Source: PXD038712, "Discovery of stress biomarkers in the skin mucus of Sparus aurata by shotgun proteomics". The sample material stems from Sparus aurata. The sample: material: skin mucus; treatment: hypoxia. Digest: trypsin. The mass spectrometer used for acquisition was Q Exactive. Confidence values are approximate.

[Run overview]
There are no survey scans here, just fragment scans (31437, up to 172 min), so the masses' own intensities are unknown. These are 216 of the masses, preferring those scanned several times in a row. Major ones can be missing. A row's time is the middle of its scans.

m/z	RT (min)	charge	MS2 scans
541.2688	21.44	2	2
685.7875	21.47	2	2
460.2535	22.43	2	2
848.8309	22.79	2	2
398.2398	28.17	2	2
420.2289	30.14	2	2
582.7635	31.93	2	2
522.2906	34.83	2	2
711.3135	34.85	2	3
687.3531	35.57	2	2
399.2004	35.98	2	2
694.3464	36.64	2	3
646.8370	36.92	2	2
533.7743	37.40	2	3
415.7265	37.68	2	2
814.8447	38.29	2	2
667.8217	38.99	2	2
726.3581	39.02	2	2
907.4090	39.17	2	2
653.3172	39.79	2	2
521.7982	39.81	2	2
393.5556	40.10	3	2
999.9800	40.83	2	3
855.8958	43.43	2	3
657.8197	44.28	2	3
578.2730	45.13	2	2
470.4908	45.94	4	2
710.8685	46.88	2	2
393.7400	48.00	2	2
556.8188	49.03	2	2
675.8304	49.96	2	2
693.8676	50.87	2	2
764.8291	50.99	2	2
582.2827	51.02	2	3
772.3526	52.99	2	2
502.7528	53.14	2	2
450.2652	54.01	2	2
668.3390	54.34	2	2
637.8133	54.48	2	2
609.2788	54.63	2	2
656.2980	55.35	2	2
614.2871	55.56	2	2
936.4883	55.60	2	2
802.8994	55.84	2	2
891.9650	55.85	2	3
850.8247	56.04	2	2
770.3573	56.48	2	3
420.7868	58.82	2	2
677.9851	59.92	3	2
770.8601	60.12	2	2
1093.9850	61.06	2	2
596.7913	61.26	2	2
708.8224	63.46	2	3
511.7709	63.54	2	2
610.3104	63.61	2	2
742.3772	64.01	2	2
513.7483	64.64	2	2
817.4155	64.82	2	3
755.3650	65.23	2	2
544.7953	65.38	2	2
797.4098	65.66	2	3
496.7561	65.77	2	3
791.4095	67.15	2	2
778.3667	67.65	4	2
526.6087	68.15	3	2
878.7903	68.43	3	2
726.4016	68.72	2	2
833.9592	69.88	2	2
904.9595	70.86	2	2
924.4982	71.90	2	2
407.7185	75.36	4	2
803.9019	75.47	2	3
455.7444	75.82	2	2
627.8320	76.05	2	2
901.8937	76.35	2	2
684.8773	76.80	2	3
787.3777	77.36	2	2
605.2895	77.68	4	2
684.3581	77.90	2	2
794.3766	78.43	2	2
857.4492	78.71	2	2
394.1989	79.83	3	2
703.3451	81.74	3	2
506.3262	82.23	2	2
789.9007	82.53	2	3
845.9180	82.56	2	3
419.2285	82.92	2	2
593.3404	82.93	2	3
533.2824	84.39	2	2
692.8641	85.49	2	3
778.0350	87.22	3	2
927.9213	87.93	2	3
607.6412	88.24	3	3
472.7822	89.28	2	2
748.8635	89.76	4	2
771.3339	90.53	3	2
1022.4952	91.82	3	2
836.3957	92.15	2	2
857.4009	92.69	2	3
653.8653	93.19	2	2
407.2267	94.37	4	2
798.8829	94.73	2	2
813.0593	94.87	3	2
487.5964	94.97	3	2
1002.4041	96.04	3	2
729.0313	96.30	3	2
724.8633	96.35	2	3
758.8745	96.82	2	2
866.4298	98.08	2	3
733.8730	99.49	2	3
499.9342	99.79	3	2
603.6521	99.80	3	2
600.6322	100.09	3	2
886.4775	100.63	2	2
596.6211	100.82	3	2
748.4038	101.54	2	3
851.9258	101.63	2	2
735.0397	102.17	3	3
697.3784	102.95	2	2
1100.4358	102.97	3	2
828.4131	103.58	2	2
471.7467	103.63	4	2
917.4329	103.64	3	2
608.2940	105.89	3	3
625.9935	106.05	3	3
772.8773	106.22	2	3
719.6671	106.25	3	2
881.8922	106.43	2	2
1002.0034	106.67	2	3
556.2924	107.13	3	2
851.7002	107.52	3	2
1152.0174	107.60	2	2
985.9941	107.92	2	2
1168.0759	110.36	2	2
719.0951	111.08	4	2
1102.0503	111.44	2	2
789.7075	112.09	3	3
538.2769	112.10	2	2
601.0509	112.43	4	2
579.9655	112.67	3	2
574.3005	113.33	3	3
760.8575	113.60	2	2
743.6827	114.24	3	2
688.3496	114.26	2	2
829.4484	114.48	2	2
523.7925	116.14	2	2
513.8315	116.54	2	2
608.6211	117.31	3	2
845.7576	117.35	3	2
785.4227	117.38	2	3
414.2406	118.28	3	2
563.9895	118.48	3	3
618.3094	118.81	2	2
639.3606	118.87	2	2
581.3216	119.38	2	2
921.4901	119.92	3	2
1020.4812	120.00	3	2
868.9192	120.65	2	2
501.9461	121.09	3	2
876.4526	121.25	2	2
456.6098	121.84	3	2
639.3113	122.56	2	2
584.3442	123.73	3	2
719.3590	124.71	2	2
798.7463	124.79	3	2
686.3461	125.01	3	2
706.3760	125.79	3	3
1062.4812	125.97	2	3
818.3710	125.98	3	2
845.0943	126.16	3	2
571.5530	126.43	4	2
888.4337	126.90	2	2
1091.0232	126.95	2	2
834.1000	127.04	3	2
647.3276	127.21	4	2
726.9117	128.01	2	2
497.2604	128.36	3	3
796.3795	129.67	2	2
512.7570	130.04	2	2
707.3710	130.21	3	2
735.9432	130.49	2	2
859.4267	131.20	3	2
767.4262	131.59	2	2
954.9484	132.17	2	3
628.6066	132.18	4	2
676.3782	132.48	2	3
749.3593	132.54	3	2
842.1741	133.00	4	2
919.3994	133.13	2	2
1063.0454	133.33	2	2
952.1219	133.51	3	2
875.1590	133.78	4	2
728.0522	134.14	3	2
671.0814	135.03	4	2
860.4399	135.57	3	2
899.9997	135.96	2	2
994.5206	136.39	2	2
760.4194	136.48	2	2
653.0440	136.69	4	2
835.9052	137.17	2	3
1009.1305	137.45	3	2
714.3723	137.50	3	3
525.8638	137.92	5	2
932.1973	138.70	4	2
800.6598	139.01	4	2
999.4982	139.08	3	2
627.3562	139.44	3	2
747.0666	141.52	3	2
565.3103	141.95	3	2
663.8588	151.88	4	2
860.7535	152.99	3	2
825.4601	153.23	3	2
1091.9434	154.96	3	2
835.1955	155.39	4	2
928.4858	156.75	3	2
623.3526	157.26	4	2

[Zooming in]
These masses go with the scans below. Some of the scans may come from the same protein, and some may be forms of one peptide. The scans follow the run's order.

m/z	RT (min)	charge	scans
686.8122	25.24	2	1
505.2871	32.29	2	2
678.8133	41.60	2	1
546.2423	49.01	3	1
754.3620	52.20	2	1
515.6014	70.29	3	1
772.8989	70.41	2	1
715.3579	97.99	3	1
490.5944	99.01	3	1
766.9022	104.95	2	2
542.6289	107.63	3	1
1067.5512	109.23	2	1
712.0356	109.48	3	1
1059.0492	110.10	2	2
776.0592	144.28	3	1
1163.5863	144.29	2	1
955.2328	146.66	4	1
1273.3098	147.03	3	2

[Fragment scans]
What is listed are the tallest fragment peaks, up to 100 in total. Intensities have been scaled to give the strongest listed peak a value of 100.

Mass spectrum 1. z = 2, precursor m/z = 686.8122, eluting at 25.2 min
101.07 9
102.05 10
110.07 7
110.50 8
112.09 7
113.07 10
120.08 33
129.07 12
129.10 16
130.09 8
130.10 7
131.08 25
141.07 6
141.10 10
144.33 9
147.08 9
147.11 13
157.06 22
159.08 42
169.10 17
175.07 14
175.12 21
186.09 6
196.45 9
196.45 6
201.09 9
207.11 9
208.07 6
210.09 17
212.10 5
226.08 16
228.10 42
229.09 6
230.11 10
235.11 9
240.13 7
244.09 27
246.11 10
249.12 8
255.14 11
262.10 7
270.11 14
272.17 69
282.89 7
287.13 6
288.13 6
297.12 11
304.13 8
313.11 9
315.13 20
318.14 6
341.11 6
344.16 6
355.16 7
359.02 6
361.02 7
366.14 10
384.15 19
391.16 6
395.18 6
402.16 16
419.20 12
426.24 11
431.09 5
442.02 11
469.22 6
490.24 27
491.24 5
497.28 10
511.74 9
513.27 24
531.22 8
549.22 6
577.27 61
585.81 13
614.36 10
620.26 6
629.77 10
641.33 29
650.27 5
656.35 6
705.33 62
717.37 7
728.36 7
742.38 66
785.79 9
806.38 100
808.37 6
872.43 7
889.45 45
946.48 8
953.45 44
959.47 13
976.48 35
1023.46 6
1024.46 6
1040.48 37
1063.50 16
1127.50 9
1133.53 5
Matched peaks: y7 806.38, y2 272.17, y7-64 742.38, y6 705.33, y5 577.27, y8-64 889.45, y8 953.45, b2 159.08, b3-18 228.10, y9 1040.48, y9-64 976.48, imm F 120.08, y6-64 641.33, y4 490.24, internal-SSS-18 244.09, a2 131.08, y5-64 513.27, internal-SS-18 157.06, y1 175.12, b4-18 315.13, b5-18 402.16, y10-64 1063.50, internal-SS 175.07, y3 419.20, y2-17 255.14, y4-64 426.24, internal-TQ 230.11, b3 246.11, y9-18^2 511.74, y10 1127.50, imm Q 101.07, internal-SF 235.11, internal-SF-28 207.11, internal-SS-28 147.08, internal-FT 249.12, internal-SSS 262.10, imm R-17 112.09, b2-18 141.07, internal-QSA 287.13, y6-18^2 344.16, y9-17 M+1 1024.46, y7-17^2 395.18, y9-17 1023.46, b6-18 549.22, internal-TQ-18 212.10, b7-18 650.27
Leading candidate: ASSSSFTQSAM[Oxidation]PR (prob. 99%)
From: Filamin B (FLNB, A0A671XMJ7)

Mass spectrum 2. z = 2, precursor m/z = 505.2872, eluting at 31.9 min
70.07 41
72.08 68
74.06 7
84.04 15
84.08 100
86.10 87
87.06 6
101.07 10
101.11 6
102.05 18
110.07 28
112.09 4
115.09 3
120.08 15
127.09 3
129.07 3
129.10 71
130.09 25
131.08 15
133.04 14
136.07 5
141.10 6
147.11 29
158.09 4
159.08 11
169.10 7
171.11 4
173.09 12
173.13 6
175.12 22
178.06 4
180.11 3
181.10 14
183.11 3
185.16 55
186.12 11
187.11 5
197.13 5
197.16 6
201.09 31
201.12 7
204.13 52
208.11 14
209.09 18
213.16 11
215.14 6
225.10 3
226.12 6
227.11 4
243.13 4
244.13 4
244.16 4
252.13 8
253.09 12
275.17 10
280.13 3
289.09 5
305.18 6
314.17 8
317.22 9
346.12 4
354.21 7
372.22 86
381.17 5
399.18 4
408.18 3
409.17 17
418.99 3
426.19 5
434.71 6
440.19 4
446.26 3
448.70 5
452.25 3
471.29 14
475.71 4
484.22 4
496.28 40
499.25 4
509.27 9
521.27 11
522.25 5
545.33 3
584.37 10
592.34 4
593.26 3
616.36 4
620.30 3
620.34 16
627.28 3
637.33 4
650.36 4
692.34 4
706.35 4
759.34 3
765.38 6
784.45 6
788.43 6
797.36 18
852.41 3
Matched peaks: imm K-17 84.08, imm L/I 86.10, y4 372.22, y1-18 129.10, imm V 72.08, y2 204.13, imm P 70.07, prec-18^2 496.28, internal-AE 201.09, y1 147.11, y1-17 130.09, imm E 102.05, b2-17 209.09, b4-17 409.17, b6-18 620.34, imm E-18 84.04, b2-18 208.11, y5 471.29, internal-AE-28 173.09, y2-18 186.12, b5-18 521.27, a1 101.07, y6 584.37, y3 275.17, internal-AEL 314.17, y4-18 354.21, internal-PA 169.10, y8 784.45, internal-EL-28 215.14, b2 226.12, imm K 101.11, internal-PA-28 141.10, b8-18 788.43, y2-17 187.11, b4 426.19, internal-VP 197.13, b5-17 522.25, internal-EL 243.13, b3-17 280.13, b4-18 408.18, internal-AG 129.07
Leading candidate: QPAELVPAGK (prob. 99%)
From: Filamin B (FLNB, A0A671XMJ7)
Another precursor seems to contribute: VIC[Carbamidomethyl]QGFTGK (2+), giving b2 213.16, y3 305.18, y4 452.25, y5 509.27, y6 637.33, y7 797.36

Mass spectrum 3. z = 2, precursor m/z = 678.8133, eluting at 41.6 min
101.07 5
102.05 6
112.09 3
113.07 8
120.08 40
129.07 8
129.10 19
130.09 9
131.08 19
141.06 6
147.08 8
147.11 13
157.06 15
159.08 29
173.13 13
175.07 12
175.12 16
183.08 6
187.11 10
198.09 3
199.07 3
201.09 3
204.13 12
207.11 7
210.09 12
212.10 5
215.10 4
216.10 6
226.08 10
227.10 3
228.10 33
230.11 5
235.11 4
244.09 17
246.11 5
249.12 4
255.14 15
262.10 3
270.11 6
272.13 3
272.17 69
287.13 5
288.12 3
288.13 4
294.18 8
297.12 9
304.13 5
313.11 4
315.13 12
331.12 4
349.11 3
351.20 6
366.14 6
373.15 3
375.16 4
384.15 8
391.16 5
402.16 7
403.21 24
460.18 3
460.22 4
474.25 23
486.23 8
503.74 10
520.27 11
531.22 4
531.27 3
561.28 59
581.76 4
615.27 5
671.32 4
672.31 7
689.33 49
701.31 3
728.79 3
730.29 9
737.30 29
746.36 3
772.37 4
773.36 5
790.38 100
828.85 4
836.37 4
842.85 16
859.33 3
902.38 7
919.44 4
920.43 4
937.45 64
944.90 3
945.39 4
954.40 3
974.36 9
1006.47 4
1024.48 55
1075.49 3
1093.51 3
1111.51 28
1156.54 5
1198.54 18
Relative to scan 1, this peptide measures about 16.00 Da lighter. Shared peaks include that scan's b2, b3, y1 and y2. Moved by the same mass: that scan's y3 to 403.21, y4 to 474.25, y5 to 561.28, y6 to 689.33, y7 to 790.38.
Matched peaks: y7 790.38, y2 272.17, y8 937.45, y5 561.28, y9 1024.48, y6 689.33, imm F 120.08, b3-18 228.10, b2 159.08, y10 1111.51, y3 403.21, y4 474.25, a2 131.08, y11 1198.54, internal-SSS-18 244.09, y1 175.12, internal-SS-18 157.06, y2-17 255.14, internal-SS 175.07, b4-18 315.13, y9-18^2 503.74, internal-SS-28 147.08, b5-18 402.16, y6-17 672.31, internal-SF-28 207.11, internal-QS 216.10, b2-18 141.06, internal-TQ 230.11, y7-17 773.36, internal-TQ-18 212.10, imm Q 101.07, b3 246.11, internal-QSA 287.13, internal-SF 235.11, y9-18 1006.47, internal-FT 249.12, y8-18 919.44, y6-18 671.32, y7-18 772.37, y8-18^2 460.22, y10-18 1093.51, internal-SSS 262.10, b10 954.40, internal-QS-18 198.09, imm R-17 112.09
Leading candidate: ASSSSFTQSAMPR (prob. 99%)
From: Filamin B (FLNB, A0A671XMJ7)

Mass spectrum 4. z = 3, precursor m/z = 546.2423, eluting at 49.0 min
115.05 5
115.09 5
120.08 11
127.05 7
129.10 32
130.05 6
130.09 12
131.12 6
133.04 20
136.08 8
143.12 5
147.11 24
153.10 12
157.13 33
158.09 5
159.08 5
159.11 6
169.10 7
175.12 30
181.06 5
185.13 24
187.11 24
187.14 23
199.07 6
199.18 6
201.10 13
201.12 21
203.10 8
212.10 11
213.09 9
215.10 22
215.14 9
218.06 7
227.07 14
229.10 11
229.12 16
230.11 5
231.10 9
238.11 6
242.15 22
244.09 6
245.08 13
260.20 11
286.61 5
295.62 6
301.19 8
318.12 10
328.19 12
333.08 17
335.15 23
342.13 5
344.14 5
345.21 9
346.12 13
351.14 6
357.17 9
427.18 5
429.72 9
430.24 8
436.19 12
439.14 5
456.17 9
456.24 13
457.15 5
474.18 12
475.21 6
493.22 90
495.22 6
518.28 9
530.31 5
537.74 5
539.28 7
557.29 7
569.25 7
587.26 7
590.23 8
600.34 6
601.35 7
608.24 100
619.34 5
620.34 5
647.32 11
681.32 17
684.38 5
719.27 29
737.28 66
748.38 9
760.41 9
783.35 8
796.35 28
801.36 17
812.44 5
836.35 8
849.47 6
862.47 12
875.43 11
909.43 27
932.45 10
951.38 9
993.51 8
Matched peaks: y5 608.24, y4 493.22, y6 737.28, y1 175.12, y6-18 719.27, a2 187.11, y2 335.15, b2 215.10, imm C(cam) 133.04, b7 801.36, internal-TED 346.12, b4 456.24, y3 436.19, b3 328.19, internal-QTED 474.18, y2-17 318.12, internal-DIQ 357.17, y8 951.38, b7-18 783.35, y7 836.35, y5-18 590.23, b5-18 539.28, b5 557.29, y4-18 475.21, y4-18^2 238.11, y5-18^2 295.62, y1-17 158.09, internal-EDV 344.14
Leading candidate: VDIQTEDVEDGTC[Carbamidomethyl]R (prob. 99%)
From: Filamin B (FLNB, A0A671XMJ7)
Another precursor seems to contribute: C[Carbamidomethyl]GDLEEELK (2+), giving y1 147.11, b2 218.06, y2 260.20, b3 333.08, y4 518.28, y5 647.32, y6 760.41, y7 875.43, y8 932.45

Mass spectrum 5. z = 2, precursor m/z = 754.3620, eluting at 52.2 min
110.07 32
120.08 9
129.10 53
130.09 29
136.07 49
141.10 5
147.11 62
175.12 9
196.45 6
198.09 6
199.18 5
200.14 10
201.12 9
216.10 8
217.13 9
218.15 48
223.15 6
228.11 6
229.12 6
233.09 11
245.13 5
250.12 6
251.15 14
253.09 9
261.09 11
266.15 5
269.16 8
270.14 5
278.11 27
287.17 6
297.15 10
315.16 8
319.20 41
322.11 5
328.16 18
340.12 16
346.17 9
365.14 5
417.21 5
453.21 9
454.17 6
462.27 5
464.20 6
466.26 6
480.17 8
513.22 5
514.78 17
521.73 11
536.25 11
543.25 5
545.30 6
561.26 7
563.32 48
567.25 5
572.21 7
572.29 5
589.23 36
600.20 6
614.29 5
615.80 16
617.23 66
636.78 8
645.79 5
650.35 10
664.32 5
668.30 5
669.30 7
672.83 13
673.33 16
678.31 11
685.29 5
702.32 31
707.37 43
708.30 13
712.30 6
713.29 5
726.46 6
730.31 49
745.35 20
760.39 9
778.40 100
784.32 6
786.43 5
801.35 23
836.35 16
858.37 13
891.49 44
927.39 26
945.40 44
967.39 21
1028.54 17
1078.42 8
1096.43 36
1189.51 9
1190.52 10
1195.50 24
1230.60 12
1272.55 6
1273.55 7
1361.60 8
Matched peaks: y8 778.40, b5 617.23, y1 147.11, y1-18 129.10, imm Y 136.07, b6 730.31, y5 563.32, y2 218.15, b9 945.40, y9 891.49, y7 707.37, y3 319.20, a5 589.23, imm H 110.07, a6 702.32, y1-17 130.09, b2 278.11, b9-18 927.39, b7 801.35, prec-18^2 745.35, internal-PFT-18 328.16, y10^2 514.78, y10 1028.54, y13^2 M+1 673.33, internal-SDH 340.12, y12^2 615.80, internal-HI 251.15, y13^2 672.83, b8 858.37, y12 1230.60, b2-17 261.09, b10^2 521.73, y2-18 200.14, b11 M+1 1190.52, y6 650.35, internal-DH 253.09, internal-PFT 346.17, internal-SDHI 453.21, internal-PF-28 217.13, y2-17 201.12, b11 1189.51, y8-18 760.39, imm F 120.08, b4 480.17, internal-AGS 216.10, b13 1361.60, b12-18^2 636.78, b12-17 1273.55, y4 466.26, y5-18 545.30, internal-NSDH 454.17, internal-HI-28 223.15, a2 250.12, b12-18 1272.55, b9-18^2 464.20, b5-17 600.20, b6-18 712.30, internal-AGS-18 198.09, b7-17 784.32, y11^2 572.29, internal-PF 245.13, internal-PFTA 417.21, internal-SDH-18 322.11, b6-17 713.29, b12^2 645.79, b3 365.14
Leading candidate: YNSDHIAGSPFTAK (prob. 99%)
From: Filamin B (FLNB, A0A671XMJ7)

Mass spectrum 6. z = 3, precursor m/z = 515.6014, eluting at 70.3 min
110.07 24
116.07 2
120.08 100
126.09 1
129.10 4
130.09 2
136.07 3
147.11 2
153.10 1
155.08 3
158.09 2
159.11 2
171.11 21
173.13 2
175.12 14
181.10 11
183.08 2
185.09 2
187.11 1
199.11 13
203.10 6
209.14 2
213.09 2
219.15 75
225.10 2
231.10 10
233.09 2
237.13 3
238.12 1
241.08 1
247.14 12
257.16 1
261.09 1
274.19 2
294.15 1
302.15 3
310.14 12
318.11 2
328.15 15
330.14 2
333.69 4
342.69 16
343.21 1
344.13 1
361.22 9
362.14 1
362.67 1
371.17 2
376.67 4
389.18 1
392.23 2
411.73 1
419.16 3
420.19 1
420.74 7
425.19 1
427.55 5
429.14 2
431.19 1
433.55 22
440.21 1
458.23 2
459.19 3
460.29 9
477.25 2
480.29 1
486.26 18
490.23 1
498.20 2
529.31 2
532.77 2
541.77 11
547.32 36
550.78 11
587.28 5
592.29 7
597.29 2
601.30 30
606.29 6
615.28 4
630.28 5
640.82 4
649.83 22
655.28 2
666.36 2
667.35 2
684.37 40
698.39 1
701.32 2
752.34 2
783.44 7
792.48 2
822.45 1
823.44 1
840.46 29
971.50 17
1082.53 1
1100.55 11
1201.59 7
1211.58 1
Matched peaks: imm F 120.08, a2 219.15, y6 684.37, y5 547.32, y11^2 601.30, y8 840.46, imm H 110.07, y12^3 433.55, y12^2 649.83, internal-PT-28 171.11, y9^2 486.26, y9 971.50, y6^2 342.69, internal-PTE 328.15, y1 175.12, internal-PT 199.11, internal-PTE-18 310.14, b2 247.14, y10^2 550.78, y10-18^2 541.77, y10 1100.55, internal-PT-18 181.10, internal-TE 231.10, y4 460.29, y3 361.22, y7 783.44, y11 1201.59, y11-18^2 592.29, y8^2 420.74, internal-TE-28 203.10, y6-18^2 333.69, internal-PTEMGV 615.28, y12-18^2 640.82, internal-VH 237.13, internal-TEMG 419.16, internal-PTEM 459.19, internal-VH-28 209.14, y1-17 158.09, y9-18^2 477.25, internal-EMG 318.11, internal-HS 225.10, internal-TE-18 213.09, y6-18 666.36, y6-17 667.35, y2 274.19, internal-EM-28 233.09, y7^2 392.23, internal-SV-28 159.11, y5-18 529.31, internal-EM 261.09, internal-SV 187.11, internal-MGVH 425.19, y10-18 1082.53, y3-18 343.21, internal-TEM 362.14, internal-TEM-18 344.13, internal-GVH 294.15, y8-18 822.45, y8-17 823.44, y2-17 257.16, y8-18^2 411.73
Leading candidate: FVPTEMGVHSVSVR (prob. 99%)
From: Filamin B (FLNB, A0A671XMJ7)

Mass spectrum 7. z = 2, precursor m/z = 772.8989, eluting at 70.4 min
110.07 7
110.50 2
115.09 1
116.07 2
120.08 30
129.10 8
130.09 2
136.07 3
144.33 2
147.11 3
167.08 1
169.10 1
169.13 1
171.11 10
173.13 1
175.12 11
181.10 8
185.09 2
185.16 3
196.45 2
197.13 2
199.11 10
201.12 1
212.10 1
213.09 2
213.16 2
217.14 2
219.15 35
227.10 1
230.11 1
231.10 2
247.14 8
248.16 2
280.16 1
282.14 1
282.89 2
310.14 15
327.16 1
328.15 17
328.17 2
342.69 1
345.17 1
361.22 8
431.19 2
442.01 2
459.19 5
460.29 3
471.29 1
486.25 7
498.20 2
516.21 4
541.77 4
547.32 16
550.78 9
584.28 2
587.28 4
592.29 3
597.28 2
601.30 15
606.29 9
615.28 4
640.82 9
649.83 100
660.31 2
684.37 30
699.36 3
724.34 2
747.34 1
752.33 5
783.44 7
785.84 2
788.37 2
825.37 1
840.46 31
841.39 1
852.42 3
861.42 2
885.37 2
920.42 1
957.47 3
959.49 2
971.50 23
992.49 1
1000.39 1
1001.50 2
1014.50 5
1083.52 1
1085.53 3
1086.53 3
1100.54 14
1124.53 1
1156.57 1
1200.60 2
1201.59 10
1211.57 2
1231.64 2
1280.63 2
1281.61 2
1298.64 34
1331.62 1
The same neutral mass as scan 6, in a different charge state and at about the same time. Recurring here: scan 6's y8, y9, y9^2, y10, y10^2, y11, y11^2 and y12^2.
Matched peaks: y12^2 649.83, a2 219.15, y12 1298.64, y8 840.46, imm F 120.08, y6 684.37, y9 971.50, internal-PTE 328.15, y5 547.32, y11^2 601.30, internal-PTE-18 310.14, y10 1100.54, y1 175.12, internal-PT 199.11, internal-PT-28 171.11, y11 1201.59, y12-18^2 640.82, y10^2 550.78, y3 361.22, internal-PT-18 181.10, b2 247.14, y9^2 486.25, imm H 110.07, y7 783.44, internal-PTEM 459.19, y10-18^2 541.77, internal-PTEMGV 615.28, internal-PTEMG 516.21, y4 460.29, y13^2 699.36, y11-18^2 592.29, internal-TE 231.10, internal-TE-18 213.09, y12-17 1281.61, y12-18 1280.63, internal-VP 197.13, b8 861.42, y10-17 1083.52, internal-VP-28 169.13
Leading candidate: FVPTEMGVHSVSVR (prob. 99%)
From: Filamin B (FLNB, A0A671XMJ7)

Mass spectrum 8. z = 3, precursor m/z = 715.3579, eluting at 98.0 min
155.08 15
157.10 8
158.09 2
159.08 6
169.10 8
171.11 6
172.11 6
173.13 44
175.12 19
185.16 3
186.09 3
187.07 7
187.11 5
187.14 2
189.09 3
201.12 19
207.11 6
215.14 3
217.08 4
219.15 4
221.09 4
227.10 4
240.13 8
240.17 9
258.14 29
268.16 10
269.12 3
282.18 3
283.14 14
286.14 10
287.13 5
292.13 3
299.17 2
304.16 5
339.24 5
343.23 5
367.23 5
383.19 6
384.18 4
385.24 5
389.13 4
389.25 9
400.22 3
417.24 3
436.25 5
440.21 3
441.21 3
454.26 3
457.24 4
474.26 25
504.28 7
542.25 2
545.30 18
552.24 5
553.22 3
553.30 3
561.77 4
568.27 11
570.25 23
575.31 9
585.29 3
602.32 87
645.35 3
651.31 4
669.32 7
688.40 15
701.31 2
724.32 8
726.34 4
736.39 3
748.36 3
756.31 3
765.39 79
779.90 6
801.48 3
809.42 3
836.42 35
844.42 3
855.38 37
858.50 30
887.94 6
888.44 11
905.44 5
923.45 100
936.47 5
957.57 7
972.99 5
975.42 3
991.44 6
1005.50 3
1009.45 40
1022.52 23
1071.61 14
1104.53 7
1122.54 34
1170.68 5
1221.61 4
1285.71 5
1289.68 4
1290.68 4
Matched peaks: y9 923.45, y6 602.32, y7 765.39, b11 1009.45, b9 855.38, y8 836.42, b12 1122.54, a3 258.14, y4 474.26, internal-PGQTGE 570.25, y10 1022.52, y1 175.12, y5 545.30, internal-PG 155.08, internal-PGQ 283.14, b6 568.27, internal-PGL 268.16, b3 286.14, b2 157.10, internal-VS-18 169.10, b7 669.32, internal-GE 187.07, b12-18 1104.53, b4 383.19, internal-GL 171.11, internal-TG 159.08, b11-18 991.44, internal-VS 187.11, y9-18 905.44, y2-17 287.13, y2 304.16, internal-PGLV 367.23, b8 726.34, b7-18 651.31, y4-17 457.24, internal-YG 221.09, y13 M+1 1290.68, internal-EP 227.10, internal-PGQT 384.18, b13 1221.61, y13 1289.68, y3 417.24, internal-PGLVS 454.26, y13^2 645.35, y7-17 748.36, y10-17 1005.50, internal-GQ 186.09, y6-17 585.29, y17-17^2 844.42, y3-17 400.22, internal-PGQTG 441.21, internal-AYG 292.13, b5 440.21, y1-17 158.09, internal-GAGL 299.17
Leading candidate: VGEPGQTGEPGLVSAYGAGLER (prob. 99%)
From: Filamin B (FLNB, A0A671XMJ7)
Another precursor seems to contribute: SLGLSESGEDVNVGILADGGKK (3+), giving b2 201.12, y4 389.25, y5 504.28, y6 575.31, y7 688.40, y8 801.48, y9 858.50, y10 957.57, b10 975.42, y11 1071.61, y12 1170.68, y13 1285.71

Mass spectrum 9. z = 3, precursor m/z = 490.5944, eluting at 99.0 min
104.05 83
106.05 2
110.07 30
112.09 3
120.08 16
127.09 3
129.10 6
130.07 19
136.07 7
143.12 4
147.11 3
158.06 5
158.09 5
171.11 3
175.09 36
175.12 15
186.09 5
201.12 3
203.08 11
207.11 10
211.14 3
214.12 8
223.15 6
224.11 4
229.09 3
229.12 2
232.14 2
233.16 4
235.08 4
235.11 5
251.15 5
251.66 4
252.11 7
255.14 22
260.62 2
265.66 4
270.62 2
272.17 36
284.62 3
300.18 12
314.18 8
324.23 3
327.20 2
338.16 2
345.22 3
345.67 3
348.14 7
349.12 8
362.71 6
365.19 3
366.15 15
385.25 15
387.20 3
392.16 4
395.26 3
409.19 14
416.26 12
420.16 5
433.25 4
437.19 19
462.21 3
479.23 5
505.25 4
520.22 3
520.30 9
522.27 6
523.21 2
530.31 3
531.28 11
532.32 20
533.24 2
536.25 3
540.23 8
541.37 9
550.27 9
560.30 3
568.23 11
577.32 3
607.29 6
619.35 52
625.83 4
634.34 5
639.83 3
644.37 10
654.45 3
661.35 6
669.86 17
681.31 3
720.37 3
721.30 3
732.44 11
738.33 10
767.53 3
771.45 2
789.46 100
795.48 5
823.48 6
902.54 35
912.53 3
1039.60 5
Matched peaks: y7 789.46, imm M 104.05, y5 619.35, a2 175.09, y2 272.17, y8 902.54, imm H 110.07, y2-17 255.14, y4 532.32, internal-ANNH 437.19, y12^2 669.86, imm F 120.08, y1 175.12, y3 385.25, internal-NNH 366.15, b2 203.08, b5 568.23, y6 732.44, internal-SF-28 207.11, b7 738.33, y9^2 520.30, a5 540.23, internal-NH 252.11, internal-HI-28 223.15, y12-17^2 661.35, internal-HI 251.15, y9 1039.60, internal-AN 186.09, internal-SF 235.11, y1-17 158.09, y11^2 634.34, internal-NNHI 479.23, internal-IG-28 143.12, y11-17^2 625.83, internal-NH-28 224.11, y10^2 577.32, internal-IG 171.11, b5^2 284.62, imm R-17 112.09, internal-IP 211.14, internal-IS 201.12, b6 681.31, b7-17 721.30, internal-NHI 365.19, internal-NN 229.09, y7-18 771.45
Leading candidate: MANNHIGISFIPR (prob. 99%)
From: Filamin B (FLNB, A0A671XMJ7)

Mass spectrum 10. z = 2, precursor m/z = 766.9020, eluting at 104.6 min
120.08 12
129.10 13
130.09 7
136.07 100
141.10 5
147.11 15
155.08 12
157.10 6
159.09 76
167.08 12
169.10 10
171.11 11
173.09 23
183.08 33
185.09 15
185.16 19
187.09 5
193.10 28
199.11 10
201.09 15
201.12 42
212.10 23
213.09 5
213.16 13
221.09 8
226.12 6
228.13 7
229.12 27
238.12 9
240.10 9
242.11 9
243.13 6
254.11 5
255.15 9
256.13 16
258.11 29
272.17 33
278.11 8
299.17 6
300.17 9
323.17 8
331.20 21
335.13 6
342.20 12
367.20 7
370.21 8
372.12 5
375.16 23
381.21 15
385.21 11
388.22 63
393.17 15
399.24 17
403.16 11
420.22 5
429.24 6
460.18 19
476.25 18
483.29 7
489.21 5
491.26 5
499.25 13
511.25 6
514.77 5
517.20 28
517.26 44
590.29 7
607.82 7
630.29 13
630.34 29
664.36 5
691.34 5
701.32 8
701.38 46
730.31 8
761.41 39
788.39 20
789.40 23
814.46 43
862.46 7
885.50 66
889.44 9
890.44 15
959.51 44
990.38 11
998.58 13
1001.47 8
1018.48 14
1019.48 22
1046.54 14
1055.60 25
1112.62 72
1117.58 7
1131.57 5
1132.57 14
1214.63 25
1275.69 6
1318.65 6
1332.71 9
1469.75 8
Matched peaks: imm Y 136.07, y12 1112.62, y9 885.50, y4 388.22, y7 701.38, y5 517.26, y8 814.46, b2-18 183.08, b3 258.11, y6 630.34, b6-18 517.20, internal-GY-28 193.10, y11 1055.60, a2 173.09, y3 331.20, b5-18 460.18, internal-PS 185.09, y1 147.11, b2 201.09, y1-18 129.10, y10 998.58, y5-18 499.25, b7-18 630.29, internal-PS-18 167.08, internal-GP 155.08, b4-18 403.16, internal-GL 171.11, y14 1332.71, internal-GPS 242.11, b3-18 240.10, internal-GY 221.09, y4-18 370.21, internal-GYG 278.11, b8-18 701.32, internal-GGL 228.13, y1-17 130.09, internal-PS-28 157.10, internal-IE 243.13, y13 1275.69, internal-GGLA 299.17, internal-GYGG 335.13
Leading candidate: EAGYGGLALAIEGPSK (prob. 99%)
From: Filamin B (FLNB, A0A671XMJ7)

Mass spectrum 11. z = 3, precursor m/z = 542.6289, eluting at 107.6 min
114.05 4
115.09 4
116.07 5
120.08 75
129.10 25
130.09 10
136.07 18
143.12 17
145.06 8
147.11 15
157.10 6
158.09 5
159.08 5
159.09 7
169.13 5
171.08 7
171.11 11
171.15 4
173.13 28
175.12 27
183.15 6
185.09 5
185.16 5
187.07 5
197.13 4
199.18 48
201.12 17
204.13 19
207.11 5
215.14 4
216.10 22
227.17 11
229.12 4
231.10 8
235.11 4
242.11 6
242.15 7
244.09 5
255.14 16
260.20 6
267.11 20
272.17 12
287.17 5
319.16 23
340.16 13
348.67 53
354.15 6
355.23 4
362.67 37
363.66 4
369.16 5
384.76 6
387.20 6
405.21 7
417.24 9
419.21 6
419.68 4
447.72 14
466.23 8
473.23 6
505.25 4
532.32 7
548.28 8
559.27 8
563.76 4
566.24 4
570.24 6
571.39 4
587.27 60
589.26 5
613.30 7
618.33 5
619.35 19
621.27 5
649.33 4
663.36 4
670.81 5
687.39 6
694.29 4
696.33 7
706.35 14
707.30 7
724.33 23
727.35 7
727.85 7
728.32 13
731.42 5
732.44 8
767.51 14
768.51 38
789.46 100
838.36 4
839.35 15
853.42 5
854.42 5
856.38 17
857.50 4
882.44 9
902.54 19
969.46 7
Compared with scan 9, this peptide measures about 156.10 Da heavier. Recurring here: scan 9's y1, y2, y4, y5, y6, y7 and y8. Shifted by that mass, divided by the ion's charge: that scan's b5 to 724.33 (b6 here), b5^2 to 362.67 (b6^2 here).
Matched peaks: y7 789.46, imm F 120.08, b5 587.27, b6^2 362.67, y1 175.12, b6 724.33, y5 619.35, y8 902.54, y2-17 255.14, b8^2 447.72, y2 272.17, a5 559.27, y6 732.44, b6-17 707.30, a6 696.33, internal-GISF 405.21, y4 532.32, b7^2 419.21, b4 473.23, b5-17 570.24, b6-17^2 354.15, y1-17 158.09
Leading candidate: RMANNHIGISFIPR (prob. 99%)
From: Filamin B (FLNB, A0A671XMJ7)

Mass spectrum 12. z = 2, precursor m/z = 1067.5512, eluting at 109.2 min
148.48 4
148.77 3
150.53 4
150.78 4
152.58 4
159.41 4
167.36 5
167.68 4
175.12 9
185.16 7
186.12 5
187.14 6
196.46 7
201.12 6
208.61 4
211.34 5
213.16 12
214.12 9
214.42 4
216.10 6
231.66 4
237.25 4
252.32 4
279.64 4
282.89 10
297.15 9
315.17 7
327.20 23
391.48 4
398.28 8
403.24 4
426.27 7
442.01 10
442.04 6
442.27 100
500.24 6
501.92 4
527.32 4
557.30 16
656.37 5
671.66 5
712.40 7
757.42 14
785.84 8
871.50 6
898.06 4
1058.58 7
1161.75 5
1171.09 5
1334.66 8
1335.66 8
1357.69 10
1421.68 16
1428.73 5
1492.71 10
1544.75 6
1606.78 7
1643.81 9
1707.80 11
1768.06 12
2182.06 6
Matched peaks: y4 442.27, b3 327.20, y5 557.30, y13 1421.68, y7 757.42, b2 213.16, y16 1707.80, y13-64 1357.69, y14 1492.71, internal-VN 214.12, y16-64 1643.81, y1 175.12, internal-NVT-18 297.15, y12 M+1 1335.66, y12 1334.66, a4 398.28, b4 426.27, internal-NVT 315.17, a2 185.16, b7 712.40, y10 1058.58, y15 1606.78, internal-TN 216.10, internal-VT 201.12, y6 656.37, y14-64 1428.73, internal-VN-28 186.12, b5 527.32
Leading candidate: LVNVTNASEM[Oxidation]STLTVDPAVR picked at isotope +1 (prob. 99%)
From: Filamin B (FLNB, A0A671XMJ7)

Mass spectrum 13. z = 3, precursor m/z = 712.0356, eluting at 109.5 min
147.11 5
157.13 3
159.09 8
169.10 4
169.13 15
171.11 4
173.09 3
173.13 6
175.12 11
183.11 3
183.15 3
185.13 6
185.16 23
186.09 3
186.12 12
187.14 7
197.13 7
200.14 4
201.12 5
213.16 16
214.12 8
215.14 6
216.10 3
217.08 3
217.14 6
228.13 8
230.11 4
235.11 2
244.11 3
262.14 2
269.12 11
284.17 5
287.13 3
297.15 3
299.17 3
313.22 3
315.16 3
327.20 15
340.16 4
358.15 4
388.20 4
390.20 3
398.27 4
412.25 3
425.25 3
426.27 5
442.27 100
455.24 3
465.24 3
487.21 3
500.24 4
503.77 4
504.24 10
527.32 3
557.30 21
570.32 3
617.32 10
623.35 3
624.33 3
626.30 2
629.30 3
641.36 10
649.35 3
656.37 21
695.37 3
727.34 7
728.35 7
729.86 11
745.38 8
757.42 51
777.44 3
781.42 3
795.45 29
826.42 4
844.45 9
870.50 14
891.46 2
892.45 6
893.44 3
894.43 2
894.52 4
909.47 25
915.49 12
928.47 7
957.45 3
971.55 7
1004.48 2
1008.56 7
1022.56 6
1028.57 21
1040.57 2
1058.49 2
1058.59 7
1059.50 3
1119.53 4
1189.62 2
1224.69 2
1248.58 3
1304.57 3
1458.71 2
Matched peaks: y4 442.27, y7 757.42, a2 185.16, y6 656.37, y5 557.30, b2 213.16, b3 327.20, y8 870.50, internal-VN-28 186.12, y1 175.12, internal-TNA-18 269.12, b6 641.36, internal-VN 214.12, internal-TL-18 197.13, y9 971.55, internal-TL-28 187.14, b9 928.47, internal-TL 215.14, internal-VT-28 173.13, b4 426.27, internal-VT 201.12, internal-PA 169.10, internal-AV 171.11, a4 398.27, y4-17 425.25, b5 527.32, b6-18 623.35, internal-TN 216.10, internal-NA 186.09, internal-SE 217.08, internal-NVT 315.16, internal-TNA 287.13, internal-NVT-18 297.15, b8-18 781.42, internal-VT-18 183.11, b6-17 624.33, b7-17 695.37, y10-18 1040.57
Leading candidate: LVNVTNASEM[Oxidation]STLTVDPAVR picked at isotope +1 (prob. 99%)
From: Filamin B (FLNB, A0A671XMJ7)

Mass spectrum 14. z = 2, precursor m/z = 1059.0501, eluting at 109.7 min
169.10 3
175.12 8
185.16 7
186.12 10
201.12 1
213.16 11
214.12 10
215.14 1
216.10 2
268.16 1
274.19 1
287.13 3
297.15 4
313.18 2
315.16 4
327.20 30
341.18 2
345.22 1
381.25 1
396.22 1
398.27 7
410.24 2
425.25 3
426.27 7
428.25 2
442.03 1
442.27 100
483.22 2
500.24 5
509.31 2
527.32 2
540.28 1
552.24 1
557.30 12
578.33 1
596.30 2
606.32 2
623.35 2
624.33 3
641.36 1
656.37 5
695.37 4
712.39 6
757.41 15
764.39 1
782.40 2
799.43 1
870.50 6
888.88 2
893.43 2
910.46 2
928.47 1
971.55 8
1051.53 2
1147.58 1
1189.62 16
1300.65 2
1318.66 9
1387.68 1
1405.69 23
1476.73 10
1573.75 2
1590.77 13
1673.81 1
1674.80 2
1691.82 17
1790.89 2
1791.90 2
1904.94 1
Matched peaks: y4 442.27, b3 327.20, y13 1405.69, y16 1691.82, y11 1189.62, y7 757.41, y15 1590.77, y5 557.30, b2 213.16, internal-VN 214.12, y14 1476.73, internal-VN-28 186.12, y12 1318.66, y9 971.55, y1 175.12, a2 185.16, b4 426.27, a4 398.27, y8 870.50, b7 712.39, y6 656.37, internal-NVT-18 297.15, internal-NVT 315.16, b7-17 695.37, internal-PA 169.10, internal-TNA 287.13, y4-17 425.25, b6-17 624.33, y17 M+1 1791.90, y16-17 1674.80, b5-18 509.31, internal-TN 216.10, y17 1790.89, internal-VNV 313.18, b9-18 910.46, y15-17 1573.75, b5 527.32, b6-18 623.35, y12-18 1300.65, b8-17 782.40, y13-18 1387.68, y16-18 1673.81, internal-VT 201.12, b9 928.47, y18 1904.94, b6 641.36, b8 799.43, y5-17 540.28, internal-PAV 268.16, y2 274.19, y3 345.22, internal-TL 215.14
Leading candidate: LVNVTNASEMSTLTVDPAVR (prob. 99%)
From: Filamin B (FLNB, A0A671XMJ7)

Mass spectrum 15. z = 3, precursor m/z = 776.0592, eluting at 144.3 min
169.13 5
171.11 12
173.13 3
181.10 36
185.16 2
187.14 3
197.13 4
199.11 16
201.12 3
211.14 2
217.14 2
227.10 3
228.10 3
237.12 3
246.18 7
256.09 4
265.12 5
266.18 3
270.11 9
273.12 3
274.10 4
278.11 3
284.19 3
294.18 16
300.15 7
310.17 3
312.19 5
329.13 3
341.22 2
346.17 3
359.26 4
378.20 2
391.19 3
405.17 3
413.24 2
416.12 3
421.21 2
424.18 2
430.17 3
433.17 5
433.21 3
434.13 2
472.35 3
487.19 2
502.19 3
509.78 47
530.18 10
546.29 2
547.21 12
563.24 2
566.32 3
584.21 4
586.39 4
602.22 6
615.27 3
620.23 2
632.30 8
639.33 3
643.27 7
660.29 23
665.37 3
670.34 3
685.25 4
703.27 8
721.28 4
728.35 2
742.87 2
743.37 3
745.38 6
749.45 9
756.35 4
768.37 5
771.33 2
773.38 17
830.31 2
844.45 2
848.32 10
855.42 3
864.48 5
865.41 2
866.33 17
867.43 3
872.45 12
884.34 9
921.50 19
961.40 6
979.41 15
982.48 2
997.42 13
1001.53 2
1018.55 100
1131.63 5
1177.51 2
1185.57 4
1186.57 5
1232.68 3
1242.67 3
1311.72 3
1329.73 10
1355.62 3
Matched peaks: y9 1018.55, y9^2 509.78, internal-PT-18 181.10, internal-PGDYNI 660.29, y8 921.50, b8-18 866.33, internal-PT 199.11, internal-LPT-18 294.18, b9-18 979.41, b9 997.42, internal-PT-28 171.11, internal-PGDYN 547.21, y12 1329.73, internal-PGD 270.11, y6 749.45, b8 884.34, b7-18 703.27, y2 246.18, b6-18 602.22, internal-LPT 312.19, y10 1131.63, y7 864.48, internal-TY 265.12, internal-PGDY 433.17, y3 359.26, b3 274.10, b7 721.28, y5 586.39, b3-18 256.09, y11 1232.68, internal-TY-28 237.12, internal-YNI 391.19, internal-YN 278.11, y10^2 566.32, y12^2 665.37, y4 472.35, internal-VT 201.12, b4-18 416.12, y12-18 1311.72, internal-VT-28 173.13, b6 620.23, internal-NIL 341.22, internal-TYL 378.20, internal-LP 211.14, y9-17 1001.53, b4 434.13, b11-18 1177.51
Leading candidate: DGTC[Carbamidomethyl]SVTYLPTLPGDYNILVK (prob. 99%)
From: Filamin B (FLNB, A0A671XMJ7)

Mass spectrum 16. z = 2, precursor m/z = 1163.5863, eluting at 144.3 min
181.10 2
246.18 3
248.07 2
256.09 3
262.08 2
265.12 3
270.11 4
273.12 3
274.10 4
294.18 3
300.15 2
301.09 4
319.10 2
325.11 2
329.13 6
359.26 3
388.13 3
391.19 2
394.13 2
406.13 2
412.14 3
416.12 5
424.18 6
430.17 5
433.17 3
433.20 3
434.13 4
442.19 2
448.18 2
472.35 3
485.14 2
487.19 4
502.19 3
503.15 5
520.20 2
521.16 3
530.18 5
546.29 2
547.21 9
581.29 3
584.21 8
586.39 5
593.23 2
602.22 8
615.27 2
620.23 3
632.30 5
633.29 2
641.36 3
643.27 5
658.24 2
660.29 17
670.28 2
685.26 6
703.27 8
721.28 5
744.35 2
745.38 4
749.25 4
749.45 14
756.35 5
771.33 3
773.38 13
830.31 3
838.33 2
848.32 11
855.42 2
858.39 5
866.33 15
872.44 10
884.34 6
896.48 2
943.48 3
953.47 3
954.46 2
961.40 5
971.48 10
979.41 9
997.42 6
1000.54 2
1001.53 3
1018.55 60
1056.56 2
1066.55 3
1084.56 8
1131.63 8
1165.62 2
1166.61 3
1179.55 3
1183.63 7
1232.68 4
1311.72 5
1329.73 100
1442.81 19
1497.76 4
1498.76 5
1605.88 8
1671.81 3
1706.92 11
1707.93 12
The same neutral mass as scan 15, in a different charge state and at about the same time. Shared peaks include that scan's y3, y4, y5, y6, y9, y10, y11 and y12.
Matched peaks: y12 1329.73, y9 1018.55, y13 1442.81, internal-PGDYNI 660.29, b8-18 866.33, y6 749.45, y15 M+1 1707.93, y15 1706.92, b9-18 979.41, internal-PGDYN 547.21, b7-18 703.27, b6-18 602.22, y10 1131.63, y14 1605.88, b8 884.34, b9 997.42, y12-18 1311.72, y5 586.39, b5-18 503.15, b7 721.28, b4-18 416.12, b3 274.10, y11 1232.68, b4 434.13, internal-PGD 270.11, internal-GTC[Carbamidomethyl]-18 301.09, b3-18 256.09, b5 521.16, y3 359.26, internal-PTLPGD 581.29, b6 620.23, internal-PGDY 433.17, y9-17 1001.53, y4 472.35, internal-TY 265.12, y2 246.18, internal-YNI 391.19, internal-TC[Carbamidomethyl]SV 448.18, a4 406.13, internal-GTC[Carbamidomethyl] 319.10, internal-C[Carbamidomethyl]S 248.07, y9-18 1000.54, internal-TC[Carbamidomethyl] 262.08
Leading candidate: DGTC[Carbamidomethyl]SVTYLPTLPGDYNILVK (prob. 99%)
From: Filamin B (FLNB, A0A671XMJ7)

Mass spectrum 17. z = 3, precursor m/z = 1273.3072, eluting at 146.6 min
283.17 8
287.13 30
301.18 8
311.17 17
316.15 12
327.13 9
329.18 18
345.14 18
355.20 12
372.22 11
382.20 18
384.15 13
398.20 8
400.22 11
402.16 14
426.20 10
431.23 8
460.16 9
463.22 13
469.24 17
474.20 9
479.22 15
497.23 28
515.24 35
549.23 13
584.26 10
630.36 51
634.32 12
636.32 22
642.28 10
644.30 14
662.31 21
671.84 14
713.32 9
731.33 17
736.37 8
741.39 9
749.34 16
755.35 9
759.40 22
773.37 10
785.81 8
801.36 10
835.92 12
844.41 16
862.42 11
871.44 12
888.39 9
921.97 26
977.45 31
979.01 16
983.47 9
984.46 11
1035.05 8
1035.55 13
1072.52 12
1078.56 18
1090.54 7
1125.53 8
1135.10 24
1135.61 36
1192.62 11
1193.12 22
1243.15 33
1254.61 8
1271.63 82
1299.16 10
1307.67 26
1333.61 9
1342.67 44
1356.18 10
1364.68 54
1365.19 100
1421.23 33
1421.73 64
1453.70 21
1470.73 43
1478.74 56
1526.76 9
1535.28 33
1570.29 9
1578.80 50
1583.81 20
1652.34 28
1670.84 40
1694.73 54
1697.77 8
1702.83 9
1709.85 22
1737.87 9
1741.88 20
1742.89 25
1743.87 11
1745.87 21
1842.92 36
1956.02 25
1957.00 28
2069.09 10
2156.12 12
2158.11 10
Matched peaks: y25^2 M+1 1365.19, y11 1271.63, y26^2 M+1 1421.73, y27^2 1478.74, y25^2 1364.68, y5 630.36, y29^2 1578.80, y12 1342.67, y13 1470.73, y15 1670.84, y17 1842.92, y21^2 M+1 1135.61, b6 515.24, y26^2 1421.23, y23^2 1243.15, y28^2 1535.28, b10 977.45, internal-GSAA 287.13, y30^2 1652.34, b6-18 497.23, y24^2 1307.67, y17^2 921.97, y18 1956.02, y16 M+1 1742.89, y21^2 1135.10, y22^2 M+1 1193.12, y31^2 1709.85, y11^2 636.32, y6 759.40, y13-17 1453.70, b7 662.31, y14 1583.81, y16 1741.88, y20^2 1078.56, b5-18 382.20, internal-NET 345.14, b4 329.18, b8-18 731.33, b4-18 311.17, b9-18 844.41, b8 749.34, b7-18 644.30, y12^2 671.84, internal-DFSL 463.22, y19^2 M+1 1035.55, y15^2 835.92, y20 2156.12, internal-SLD 316.15, y16^2 871.44, b11-18 1072.52, a7 634.32, b9 862.42, b5 400.22, a5 372.22, y22^2 1192.62, internal-PSGRDE 642.28, y19 2069.09, y25-17^2 1356.18, y24-17^2 1299.16, internal-NET-18 327.13, y29-17^2 1570.29, internal-NETD 460.16, y28-17^2 1526.76, y6-18 741.39, b13 1333.61, a4 301.18, y19^2 1035.05, y11-17 1254.61, b11 1090.54
Leading candidate: LGSAADFSLDINETDLSLLTASIQAPSGRDEPC[Carbamidomethyl]LLK (prob. 99%)
From: Filamin B (FLNB, A0A671XMJ7)

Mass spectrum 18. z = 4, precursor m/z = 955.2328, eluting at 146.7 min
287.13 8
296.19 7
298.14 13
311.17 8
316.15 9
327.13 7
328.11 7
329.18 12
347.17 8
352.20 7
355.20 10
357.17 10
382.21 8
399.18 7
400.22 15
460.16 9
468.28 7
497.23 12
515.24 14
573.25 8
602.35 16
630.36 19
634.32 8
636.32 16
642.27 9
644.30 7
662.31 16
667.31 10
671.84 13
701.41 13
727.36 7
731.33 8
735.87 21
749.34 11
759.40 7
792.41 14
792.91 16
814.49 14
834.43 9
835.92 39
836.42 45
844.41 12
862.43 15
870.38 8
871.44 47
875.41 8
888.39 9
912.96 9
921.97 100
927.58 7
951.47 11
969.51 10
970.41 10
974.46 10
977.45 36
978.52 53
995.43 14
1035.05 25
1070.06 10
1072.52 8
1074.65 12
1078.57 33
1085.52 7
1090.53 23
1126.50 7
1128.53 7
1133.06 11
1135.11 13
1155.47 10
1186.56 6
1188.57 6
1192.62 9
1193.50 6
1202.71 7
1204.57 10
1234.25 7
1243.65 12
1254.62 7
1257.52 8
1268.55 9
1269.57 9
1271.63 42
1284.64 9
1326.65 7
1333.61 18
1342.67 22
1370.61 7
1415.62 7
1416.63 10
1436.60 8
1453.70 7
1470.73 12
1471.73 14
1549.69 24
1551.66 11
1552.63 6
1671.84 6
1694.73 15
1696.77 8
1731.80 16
The same neutral mass as scan 17, in a different charge state and at about the same time. Recurring here: scan 17's y13, y15^2, y16^2, y17^2, y19^2, y20^2, y21^2 and y22^2.
Matched peaks: y17^2 921.97, y18^2 978.52, y16^2 871.44, y15^2 M+1 836.42, y11 1271.63, y15^2 835.92, b10 977.45, y20^2 1078.57, y19^2 1035.05, b15 1549.69, b11 1090.53, y12 1342.67, y13^2 735.87, y5 630.36, b13 1333.61, b7 662.31, y11^2 636.32, y14^2 M+1 792.91, b17-18 1731.80, b9 862.43, b5 400.22, y14^2 792.41, y13 M+1 1471.73, b6 515.24, y12^2 671.84, y21^2 1135.11, internal-SLD-18 298.14, y13 1470.73, b9-18 844.41, b4 329.18, b6-18 497.23, b8 749.34, internal-INE 357.17, y20-17^2 1070.06, y18-18^2 969.51, b12 1204.57, a9 834.43, internal-NETD 460.16, y22^2 1192.62, internal-SLD 316.15, y17-18^2 912.96, b11-18 1072.52, b4-18 311.17, a7 634.32, b8-18 731.33, internal-GSAA 287.13, b5-18 382.21, b7-18 644.30, y13-17 1453.70, y13-17^2 727.36, y6 759.40, b12-18 1186.56
Leading candidate: LGSAADFSLDINETDLSLLTASIQAPSGRDEPC[Carbamidomethyl]LLK (prob. 99%)
From: Filamin B (FLNB, A0A671XMJ7)

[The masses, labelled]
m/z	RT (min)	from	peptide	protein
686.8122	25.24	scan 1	ASSSSFTQSAM[Oxidation]PR	FLNB
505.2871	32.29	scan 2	QPAELVPAGK	FLNB
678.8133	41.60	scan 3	ASSSSFTQSAMPR	FLNB
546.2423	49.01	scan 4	VDIQTEDVEDGTC[Carbamidomethyl]R	FLNB
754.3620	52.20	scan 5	YNSDHIAGSPFTAK	FLNB
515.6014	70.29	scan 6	FVPTEMGVHSVSVR	FLNB
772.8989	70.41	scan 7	FVPTEMGVHSVSVR	FLNB
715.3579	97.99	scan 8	VGEPGQTGEPGLVSAYGAGLER	FLNB
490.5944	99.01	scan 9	MANNHIGISFIPR	FLNB
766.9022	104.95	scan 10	EAGYGGLALAIEGPSK	FLNB
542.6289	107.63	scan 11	RMANNHIGISFIPR	FLNB
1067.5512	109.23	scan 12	LVNVTNASEM[Oxidation]STLTVDPAVR picked at isotope +1	FLNB
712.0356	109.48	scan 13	LVNVTNASEM[Oxidation]STLTVDPAVR picked at isotope +1	FLNB
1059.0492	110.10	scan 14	LVNVTNASEMSTLTVDPAVR	FLNB
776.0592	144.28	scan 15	DGTC[Carbamidomethyl]SVTYLPTLPGDYNILVK	FLNB
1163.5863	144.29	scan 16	DGTC[Carbamidomethyl]SVTYLPTLPGDYNILVK	FLNB
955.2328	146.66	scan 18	LGSAADFSLDINETDLSLLTASIQAPSGRDEPC[Carbamidomethyl]LLK	FLNB
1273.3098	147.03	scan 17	LGSAADFSLDINETDLSLLTASIQAPSGRDEPC[Carbamidomethyl]LLK	FLNB

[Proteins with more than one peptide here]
- Scans 1, 2, 3, 4, 5, 6, 7, 8, 9, 10, 11, 12, 13, 14, 15, 16, 17 and 18: 12 peptides of Filamin B (FLNB, A0A671XMJ7). These scans cover residues 1857-1891, 1904-1953, 2013-2042, 2125-2134, 2141-2154, 2359-2380 and 2460-2492 of its 2588 residues.